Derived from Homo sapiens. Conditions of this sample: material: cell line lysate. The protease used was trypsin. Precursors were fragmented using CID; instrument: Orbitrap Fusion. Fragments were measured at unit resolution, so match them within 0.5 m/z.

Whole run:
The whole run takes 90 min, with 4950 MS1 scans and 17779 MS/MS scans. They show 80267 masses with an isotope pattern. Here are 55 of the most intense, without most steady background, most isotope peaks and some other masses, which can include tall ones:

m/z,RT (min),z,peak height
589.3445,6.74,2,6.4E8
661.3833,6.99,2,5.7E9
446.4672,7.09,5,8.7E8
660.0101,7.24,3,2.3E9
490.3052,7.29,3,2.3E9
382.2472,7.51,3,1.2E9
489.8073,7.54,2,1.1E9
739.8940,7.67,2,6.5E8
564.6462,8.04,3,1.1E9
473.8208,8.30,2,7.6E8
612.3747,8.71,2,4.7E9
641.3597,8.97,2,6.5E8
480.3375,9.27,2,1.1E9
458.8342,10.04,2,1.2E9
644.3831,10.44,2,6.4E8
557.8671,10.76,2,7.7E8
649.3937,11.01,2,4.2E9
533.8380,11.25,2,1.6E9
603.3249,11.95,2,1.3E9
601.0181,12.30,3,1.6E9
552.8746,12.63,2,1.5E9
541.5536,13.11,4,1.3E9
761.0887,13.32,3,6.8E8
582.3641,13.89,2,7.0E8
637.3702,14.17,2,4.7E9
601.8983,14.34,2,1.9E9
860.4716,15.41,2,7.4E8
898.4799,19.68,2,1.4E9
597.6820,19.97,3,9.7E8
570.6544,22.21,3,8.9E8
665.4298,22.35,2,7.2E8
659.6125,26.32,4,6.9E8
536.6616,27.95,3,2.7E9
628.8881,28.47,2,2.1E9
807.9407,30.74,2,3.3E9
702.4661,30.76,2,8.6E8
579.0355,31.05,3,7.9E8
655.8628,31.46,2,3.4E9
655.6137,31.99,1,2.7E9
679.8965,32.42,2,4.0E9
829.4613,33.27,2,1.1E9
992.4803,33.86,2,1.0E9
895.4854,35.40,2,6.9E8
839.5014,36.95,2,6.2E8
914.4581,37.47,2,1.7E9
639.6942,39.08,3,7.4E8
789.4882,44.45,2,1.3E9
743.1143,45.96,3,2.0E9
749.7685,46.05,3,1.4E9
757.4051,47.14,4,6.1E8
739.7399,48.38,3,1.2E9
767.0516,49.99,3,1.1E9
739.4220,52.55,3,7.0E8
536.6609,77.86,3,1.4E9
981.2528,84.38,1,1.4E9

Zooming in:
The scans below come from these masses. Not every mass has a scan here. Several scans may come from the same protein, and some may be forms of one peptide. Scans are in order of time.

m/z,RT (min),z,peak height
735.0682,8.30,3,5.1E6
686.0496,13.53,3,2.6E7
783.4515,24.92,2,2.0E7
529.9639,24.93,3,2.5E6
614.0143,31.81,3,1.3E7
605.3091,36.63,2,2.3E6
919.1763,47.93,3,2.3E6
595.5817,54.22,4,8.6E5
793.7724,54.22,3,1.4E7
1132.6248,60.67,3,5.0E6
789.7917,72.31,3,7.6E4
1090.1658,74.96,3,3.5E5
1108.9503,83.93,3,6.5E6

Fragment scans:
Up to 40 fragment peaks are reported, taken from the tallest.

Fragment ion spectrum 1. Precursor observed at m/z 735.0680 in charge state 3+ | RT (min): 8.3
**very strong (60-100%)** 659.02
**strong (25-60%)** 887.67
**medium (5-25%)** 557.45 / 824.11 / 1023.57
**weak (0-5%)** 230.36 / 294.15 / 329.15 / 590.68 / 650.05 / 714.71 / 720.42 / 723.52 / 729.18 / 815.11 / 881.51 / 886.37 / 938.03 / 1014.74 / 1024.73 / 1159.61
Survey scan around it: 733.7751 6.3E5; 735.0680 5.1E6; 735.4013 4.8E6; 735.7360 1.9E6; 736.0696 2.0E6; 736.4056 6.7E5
Best match: [+229.1629]-VIDTNDHRPQFSTSK[+229.1629]
Chance of being right: 0.90
What each peak is: 1023.57 (y7) | 590.68 (y8++) | 659.02 (y9++) | 824.11 (y12++) | 881.51 (y13++) | 938.03 (y14++) | 557.45 (b3) | 887.67 (b6) | 650.05 (y9-H2O++) | 729.18 (precursor-H2O+++)

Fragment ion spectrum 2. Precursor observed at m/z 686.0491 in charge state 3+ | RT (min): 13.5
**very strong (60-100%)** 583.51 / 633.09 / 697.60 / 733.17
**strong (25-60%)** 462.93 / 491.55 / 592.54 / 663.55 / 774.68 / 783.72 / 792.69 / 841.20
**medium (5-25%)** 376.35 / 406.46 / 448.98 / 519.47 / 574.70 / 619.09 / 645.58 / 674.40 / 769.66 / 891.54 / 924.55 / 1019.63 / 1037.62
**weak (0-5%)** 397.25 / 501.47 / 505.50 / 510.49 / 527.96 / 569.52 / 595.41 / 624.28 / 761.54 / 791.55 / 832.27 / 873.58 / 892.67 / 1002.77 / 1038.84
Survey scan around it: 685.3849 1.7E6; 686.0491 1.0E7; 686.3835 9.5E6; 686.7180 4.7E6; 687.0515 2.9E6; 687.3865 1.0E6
Best match: [+229.1629]-EVHSEIIQVEATDK[+229.1629]
Chance of being right: 0.99
What each peak is: 376.35 (y1) | 491.55 (y2) | 592.54 (y3) | 663.55 (y4) | 792.69 (y5) | 891.54 (y6) | 595.41 (b3) | 406.46 (b5++) | 924.55 (b6) | 462.93 (b6++) | 1037.62 (b7) | 519.47 (b7++) | 583.51 (b8++) | 633.09 (b9++) | 697.60 (b10++) | 733.17 (b11++) | 783.72 (b12++) | 841.20 (b13++) | 645.58 (y4-H2O) | 873.58 (y6-H2O) | 501.47 (y7-H2O++) | 774.68 (b12-H2O++) | 892.67 (y6 iso1)

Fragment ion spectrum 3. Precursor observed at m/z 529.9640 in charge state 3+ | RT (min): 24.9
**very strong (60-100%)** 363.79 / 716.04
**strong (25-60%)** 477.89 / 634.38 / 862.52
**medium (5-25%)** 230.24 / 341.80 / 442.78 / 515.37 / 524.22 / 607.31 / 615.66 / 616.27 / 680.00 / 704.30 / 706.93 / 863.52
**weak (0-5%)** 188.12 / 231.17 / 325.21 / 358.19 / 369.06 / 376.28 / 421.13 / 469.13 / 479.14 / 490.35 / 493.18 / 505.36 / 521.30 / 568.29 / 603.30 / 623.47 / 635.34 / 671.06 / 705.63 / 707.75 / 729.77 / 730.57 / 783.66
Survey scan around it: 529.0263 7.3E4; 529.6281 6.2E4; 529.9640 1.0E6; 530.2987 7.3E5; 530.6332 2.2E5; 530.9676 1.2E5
Best match: [+229.1629]-QFELDTLNK[+229.1629] + a sodium ion in place of a proton (+21.982 Da) (site open)
Chance of being right: 0.90
What each peak is: 376.28 (y1) | 490.35 (y2) | 603.30 (y3) | 477.89 (y6++) | 615.66 (y8++) | 358.19 (b1) | 505.36 (b2) | 634.38 (b3) | 442.78 (b5++) | 524.22 (precursor-H2O+++) | 635.34 (b3 iso1)

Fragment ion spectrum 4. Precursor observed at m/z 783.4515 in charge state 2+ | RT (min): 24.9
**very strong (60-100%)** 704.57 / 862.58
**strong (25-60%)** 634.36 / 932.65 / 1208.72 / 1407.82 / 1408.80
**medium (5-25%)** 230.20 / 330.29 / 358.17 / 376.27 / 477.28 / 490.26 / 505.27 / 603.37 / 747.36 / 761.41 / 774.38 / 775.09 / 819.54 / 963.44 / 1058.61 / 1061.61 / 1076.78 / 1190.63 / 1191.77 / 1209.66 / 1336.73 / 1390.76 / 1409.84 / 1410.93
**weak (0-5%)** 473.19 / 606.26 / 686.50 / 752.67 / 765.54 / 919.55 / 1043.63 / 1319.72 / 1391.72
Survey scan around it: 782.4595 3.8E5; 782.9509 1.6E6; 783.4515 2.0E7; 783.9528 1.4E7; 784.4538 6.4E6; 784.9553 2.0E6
Against scan 3, the neutral mass is about 21.98 Da lighter. Recurring here: that scan's b1, b2, b3, y1, y2 and y3.
Best match: [+229.1629]-QFELDTLNK[+229.1629]
Chance of being right: 0.99
What each peak is: 376.27 (y1) | 490.26 (y2) | 603.37 (y3) | 704.57 (y4) | 819.54 (y5) | 932.65 (y6) | 1061.61 (y7) | 1208.72 (y8) | 358.17 (b1) | 505.27 (b2) | 634.36 (b3) | 747.36 (b4) | 862.58 (b5) | 963.44 (b6) | 1076.78 (b7) | 1190.63 (b8) | 473.19 (y2-NH3) | 686.50 (y4-H2O) | 1043.63 (y7-H2O) | 1058.61 (b7-H2O) | 330.29 (a1) | 477.28 (a2) | 606.26 (a3) | 774.38 (precursor-H2O++) | 1191.77 (b8 iso1) | 1209.66 (y8 iso1)

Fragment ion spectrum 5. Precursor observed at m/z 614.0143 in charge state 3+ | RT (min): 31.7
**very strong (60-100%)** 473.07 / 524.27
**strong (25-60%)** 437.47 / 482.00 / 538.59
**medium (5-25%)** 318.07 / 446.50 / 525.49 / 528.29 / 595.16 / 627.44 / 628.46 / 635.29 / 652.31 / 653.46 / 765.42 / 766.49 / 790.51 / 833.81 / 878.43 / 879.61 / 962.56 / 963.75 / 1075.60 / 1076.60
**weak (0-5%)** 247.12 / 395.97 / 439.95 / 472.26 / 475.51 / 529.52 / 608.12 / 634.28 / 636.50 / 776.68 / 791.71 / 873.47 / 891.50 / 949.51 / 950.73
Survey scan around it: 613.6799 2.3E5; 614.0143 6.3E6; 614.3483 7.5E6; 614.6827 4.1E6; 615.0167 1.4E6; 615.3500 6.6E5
Best match: [+229.1629]-NLAVYTALLQPHDR
Chance of being right: 0.99
What each peak is: 524.27 (y4) | 652.31 (y5) | 765.42 (y6) | 878.43 (y7) | 439.95 (y7++) | 949.51 (y8) | 475.51 (y8++) | 528.29 (b3) | 627.44 (b4) | 790.51 (b5) | 891.50 (b6) | 446.50 (b6++) | 962.56 (b7) | 482.00 (b7++) | 1075.60 (b8) | 538.59 (b8++) | 595.16 (b9++) | 833.81 (b13++) | 634.28 (y5-H2O) | 635.29 (y5-NH3) | 873.47 (b6-H2O) | 473.07 (b7-H2O++) | 628.46 (b4 iso1) | 653.46 (y5 iso1) | 766.49 (y6 iso1) | 1076.60 (b8 iso1)

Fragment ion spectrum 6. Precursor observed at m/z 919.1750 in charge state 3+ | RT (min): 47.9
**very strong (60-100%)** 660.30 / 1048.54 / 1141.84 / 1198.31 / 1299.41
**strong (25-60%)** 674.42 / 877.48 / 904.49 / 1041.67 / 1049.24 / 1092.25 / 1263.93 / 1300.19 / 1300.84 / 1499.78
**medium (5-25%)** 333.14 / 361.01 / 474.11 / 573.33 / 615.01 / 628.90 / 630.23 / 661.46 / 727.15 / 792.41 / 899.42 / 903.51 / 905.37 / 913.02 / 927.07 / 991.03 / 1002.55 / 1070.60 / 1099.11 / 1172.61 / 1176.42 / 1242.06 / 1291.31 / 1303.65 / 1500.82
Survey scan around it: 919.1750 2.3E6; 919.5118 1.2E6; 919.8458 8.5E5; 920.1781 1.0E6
Best match: [+229.1629]-MIVTPQSNRPVMGIVQDTLTAVR
Chance of being right: 0.99
What each peak is: 660.30 (y6) | 903.51 (y8) | 1002.55 (y9) | 1172.61 (y11) | 1303.65 (y12) | 1499.78 (y14) | 1041.67 (y19++) | 1092.25 (y20++) | 1141.84 (y21++) | 1198.31 (y22++) | 361.01 (b1) | 474.11 (b2) | 573.33 (b3) | 674.42 (b4) | 899.42 (b6) | 628.90 (b9++) | 727.15 (b11++) | 792.41 (b12++) | 877.48 (b14++) | 927.07 (b15++) | 991.03 (b16++) | 1048.54 (b17++) | 1099.11 (b18++) | 1242.06 (b21++) | 1291.31 (b22++) | 333.14 (a1) | 661.46 (y6 iso1) | 1500.82 (y14 iso1)

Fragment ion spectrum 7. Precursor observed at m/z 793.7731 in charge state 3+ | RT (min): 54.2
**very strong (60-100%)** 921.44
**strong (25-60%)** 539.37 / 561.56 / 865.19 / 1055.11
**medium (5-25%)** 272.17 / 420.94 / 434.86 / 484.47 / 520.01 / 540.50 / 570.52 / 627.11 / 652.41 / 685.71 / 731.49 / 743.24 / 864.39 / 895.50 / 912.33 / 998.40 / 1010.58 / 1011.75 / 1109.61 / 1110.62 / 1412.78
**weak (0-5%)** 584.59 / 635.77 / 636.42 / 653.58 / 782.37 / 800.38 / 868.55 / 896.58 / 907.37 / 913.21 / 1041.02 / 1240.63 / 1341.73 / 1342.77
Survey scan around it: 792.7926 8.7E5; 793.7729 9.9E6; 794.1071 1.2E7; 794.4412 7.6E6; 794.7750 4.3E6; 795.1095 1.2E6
Best match: [+229.1629]-LLQFHVATMVDNELPGLPR
Chance of being right: 0.99
What each peak is: 272.17 (y2) | 539.37 (y5) | 652.41 (y6) | 895.50 (y8) | 1010.58 (y9) | 1109.61 (y10) | 1240.63 (y11) | 1341.73 (y12) | 1412.78 (y13) | 584.59 (b3) | 731.49 (b4) | 868.55 (b5) | 434.86 (b5++) | 484.47 (b6++) | 520.01 (b7++) | 570.52 (b8++) | 635.77 (b9++) | 685.71 (b10++) | 743.24 (b11++) | 864.39 (b13++) | 921.44 (b14++) | 561.56 (b8-H2O++) | 627.11 (b9-H2O++) | 540.50 (y5 iso1) | 653.58 (y6 iso1) | 896.58 (y8 iso1) | 1011.75 (y9 iso1) | 1110.62 (y10 iso1) | 1342.77 (y12 iso1)

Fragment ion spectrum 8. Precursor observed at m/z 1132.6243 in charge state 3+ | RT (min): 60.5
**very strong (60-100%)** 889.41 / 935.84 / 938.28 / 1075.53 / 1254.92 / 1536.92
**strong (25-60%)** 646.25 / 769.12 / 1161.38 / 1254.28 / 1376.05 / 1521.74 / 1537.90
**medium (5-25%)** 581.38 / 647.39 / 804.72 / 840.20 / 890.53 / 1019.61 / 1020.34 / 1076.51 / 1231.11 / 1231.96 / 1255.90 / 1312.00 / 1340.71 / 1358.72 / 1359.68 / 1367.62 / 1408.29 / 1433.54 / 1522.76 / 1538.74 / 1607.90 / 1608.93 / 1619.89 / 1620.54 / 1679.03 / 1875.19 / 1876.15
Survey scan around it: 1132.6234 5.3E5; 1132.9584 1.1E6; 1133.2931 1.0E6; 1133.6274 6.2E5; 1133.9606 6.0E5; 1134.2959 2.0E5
Best match: [+229.1629]-MAVDQDWPSVYPVAAPFK[+229.1629]PSAVPLPVR
Chance of being right: 0.99
What each peak is: 581.38 (y5) | 1536.92 (y12) | 769.12 (y12++) | 1607.90 (y13) | 804.72 (y13++) | 1679.03 (y14) | 840.20 (y14++) | 1875.19 (y16) | 938.28 (y16++) | 1019.61 (y17++) | 1161.38 (y20++) | 1254.28 (y21++) | 1312.00 (y22++) | 1376.05 (y23++) | 1433.54 (y24++) | 646.25 (b4) | 889.41 (b6) | 1075.53 (b7) | 1358.72 (b10) | 1521.74 (b11) | 1231.11 (b18++) | 1408.29 (b22++) | 1340.71 (b10-H2O) | 647.39 (b4 iso1) | 890.53 (b6 iso1) | 1076.51 (b7 iso1) | 1359.68 (b10 iso1) | 1522.76 (b11 iso1) | 1537.90 (y12 iso1) | 1876.15 (y16 iso1)

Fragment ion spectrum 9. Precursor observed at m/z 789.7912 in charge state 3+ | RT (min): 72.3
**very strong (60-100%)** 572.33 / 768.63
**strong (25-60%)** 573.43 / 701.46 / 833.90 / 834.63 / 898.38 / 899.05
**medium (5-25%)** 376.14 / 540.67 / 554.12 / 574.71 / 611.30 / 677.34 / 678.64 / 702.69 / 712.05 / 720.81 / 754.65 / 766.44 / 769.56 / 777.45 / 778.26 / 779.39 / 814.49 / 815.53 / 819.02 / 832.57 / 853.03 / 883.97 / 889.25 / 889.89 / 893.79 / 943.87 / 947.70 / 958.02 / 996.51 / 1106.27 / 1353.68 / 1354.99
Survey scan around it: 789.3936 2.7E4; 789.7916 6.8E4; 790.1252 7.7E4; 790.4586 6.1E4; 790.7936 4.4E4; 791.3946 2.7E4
Best match: [+229.1629]-FSLNYN[+0.9840]TGLISILEPVK[+229.1629]
Chance of being right: 0.45
Also possible: [+229.1629]-FSLN[+0.9840]YNTGLISILEPVK[+229.1629] [0.40]
The doubt is over which residue is modified.
What each peak is for the first candidate: 376.14 (y1) | 572.33 (y3) | 701.46 (y4) | 814.49 (y5) | 1353.68 (b10) | 677.34 (b10++) | 720.81 (b11++) | 777.45 (b12++) | 833.90 (b13++) | 898.38 (b14++) | 712.05 (b11-H2O++) | 768.63 (b12-H2O++) | 889.89 (b14-H2O++ or b14-NH3++) | 573.43 (y3 iso1) | 815.53 (y5 iso1)

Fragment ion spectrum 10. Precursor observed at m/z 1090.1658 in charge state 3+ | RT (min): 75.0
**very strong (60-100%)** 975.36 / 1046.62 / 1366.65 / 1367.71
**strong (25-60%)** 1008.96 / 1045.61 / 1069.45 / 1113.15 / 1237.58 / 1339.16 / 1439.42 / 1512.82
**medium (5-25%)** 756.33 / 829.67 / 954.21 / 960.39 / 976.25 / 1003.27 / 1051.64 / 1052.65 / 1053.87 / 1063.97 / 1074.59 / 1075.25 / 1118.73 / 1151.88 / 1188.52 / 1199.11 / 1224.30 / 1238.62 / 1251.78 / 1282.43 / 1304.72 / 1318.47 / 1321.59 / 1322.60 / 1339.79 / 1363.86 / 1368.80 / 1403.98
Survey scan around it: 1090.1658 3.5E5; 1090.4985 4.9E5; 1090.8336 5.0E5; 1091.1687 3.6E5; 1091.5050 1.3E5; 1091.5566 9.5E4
Best match: [+229.1629]-GFTDADNTWEPEENLDC[+57.0215]PELIEAFLN
Chance of being right: 0.60
What each peak is: 1045.61 (y9) | 1051.64 (b8) | 1237.58 (b9) | 1366.65 (b10) | 975.36 (b15++) | 1282.43 (b20++) | 1188.52 (y10-NH3) | 1238.62 (b9 iso1)

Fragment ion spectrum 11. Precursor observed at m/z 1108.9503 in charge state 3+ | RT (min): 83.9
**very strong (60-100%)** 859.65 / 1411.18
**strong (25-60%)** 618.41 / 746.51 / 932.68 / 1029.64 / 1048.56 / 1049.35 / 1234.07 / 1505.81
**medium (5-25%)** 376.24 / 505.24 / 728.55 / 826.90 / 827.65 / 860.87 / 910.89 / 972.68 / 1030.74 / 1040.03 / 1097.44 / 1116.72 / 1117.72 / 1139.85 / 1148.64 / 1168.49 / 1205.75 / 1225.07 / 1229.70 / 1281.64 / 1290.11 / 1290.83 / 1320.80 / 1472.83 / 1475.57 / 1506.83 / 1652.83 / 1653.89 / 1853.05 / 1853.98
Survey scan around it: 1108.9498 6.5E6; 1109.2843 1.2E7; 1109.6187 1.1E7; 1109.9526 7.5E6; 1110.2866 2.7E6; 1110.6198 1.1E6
Best match: [+229.1629]-ILYSLIDSADGQFSINELSGIIQLEK[+229.1629]
Chance of being right: 0.99
What each peak is: 376.24 (y1) | 505.24 (y2) | 618.41 (y3) | 746.51 (y4) | 859.65 (y5) | 972.68 (y6) | 1029.64 (y7) | 1116.72 (y8) | 1229.70 (y9) | 1472.83 (y11) | 910.89 (y14++) | 932.68 (b6) | 1205.75 (b9) | 1320.80 (b10) | 1505.81 (b12) | 1652.83 (b13) | 826.90 (b13++) | 1853.05 (b15) | 1048.56 (b17++) | 1148.64 (b19++) | 1234.07 (b21++) | 1290.11 (b22++) | 1411.18 (b24++) | 1475.57 (b25++) | 728.55 (y4-H2O) | 1040.03 (b17-H2O++ or b17-NH3++) | 1139.85 (y19++ or b19-H2O++) | 1030.74 (y7 iso1) | 1117.72 (y8 iso1) | 1506.83 (b12 iso1) | 1653.89 (b13 iso1) | 1853.98 (b15 iso1)

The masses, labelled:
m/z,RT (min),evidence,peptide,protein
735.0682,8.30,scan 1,[+229.1629]-VIDTNDHRPQFSTSK[+229.1629],FAT1
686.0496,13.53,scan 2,[+229.1629]-EVHSEIIQVEATDK[+229.1629],FAT1
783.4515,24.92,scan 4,[+229.1629]-QFELDTLNK[+229.1629],FAT1
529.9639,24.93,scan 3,[+229.1629]-QFELDTLNK[+229.1629] with a sodium ion in place of a proton (+21.982 Da) (unlocalised),FAT1
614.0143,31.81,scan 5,[+229.1629]-NLAVYTALLQPHDR,SHMT2
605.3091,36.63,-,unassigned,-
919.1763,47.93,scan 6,[+229.1629]-MIVTPQSNRPVMGIVQDTLTAVR,POLR2A
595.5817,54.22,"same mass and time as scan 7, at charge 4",[+229.1629]-LLQFHVATMVDNELPGLPR,POLR2A
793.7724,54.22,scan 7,[+229.1629]-LLQFHVATMVDNELPGLPR,POLR2A
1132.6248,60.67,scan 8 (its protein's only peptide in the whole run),[+229.1629]-MAVDQDWPSVYPVAAPFK[+229.1629]PSAVPLPVR,MRPS35 (rests on one peptide)
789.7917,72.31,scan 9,[+229.1629]-FSLNYN[+0.9840]TGLISILEPVK[+229.1629] (only a guess),"FAT1, if the peptide is right"
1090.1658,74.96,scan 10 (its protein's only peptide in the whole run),[+229.1629]-GFTDADNTWEPEENLDC[+57.0215]PELIEAFLN (uncertain),"CBX3, if the peptide is right (rests on one peptide)"
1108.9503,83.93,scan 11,[+229.1629]-ILYSLIDSADGQFSINELSGIIQLEK[+229.1629],FAT1

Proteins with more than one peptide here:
- Scans 1, 2, 3, 4 and 11: 4 peptides of Protocadherin Fat 1 (FAT1, Q14517). These scans cover residues 836-849, 1446-1460, 2140-2148 and 3160-3185 of its 4588 residues. Scan 9 may belong here too.
- Scans 6 and 7: 2 peptides of DNA-directed RNA polymerase II subunit RPB1 (POLR2A, P24928). These scans cover residues 309-327 and 524-546 of its 1970 residues.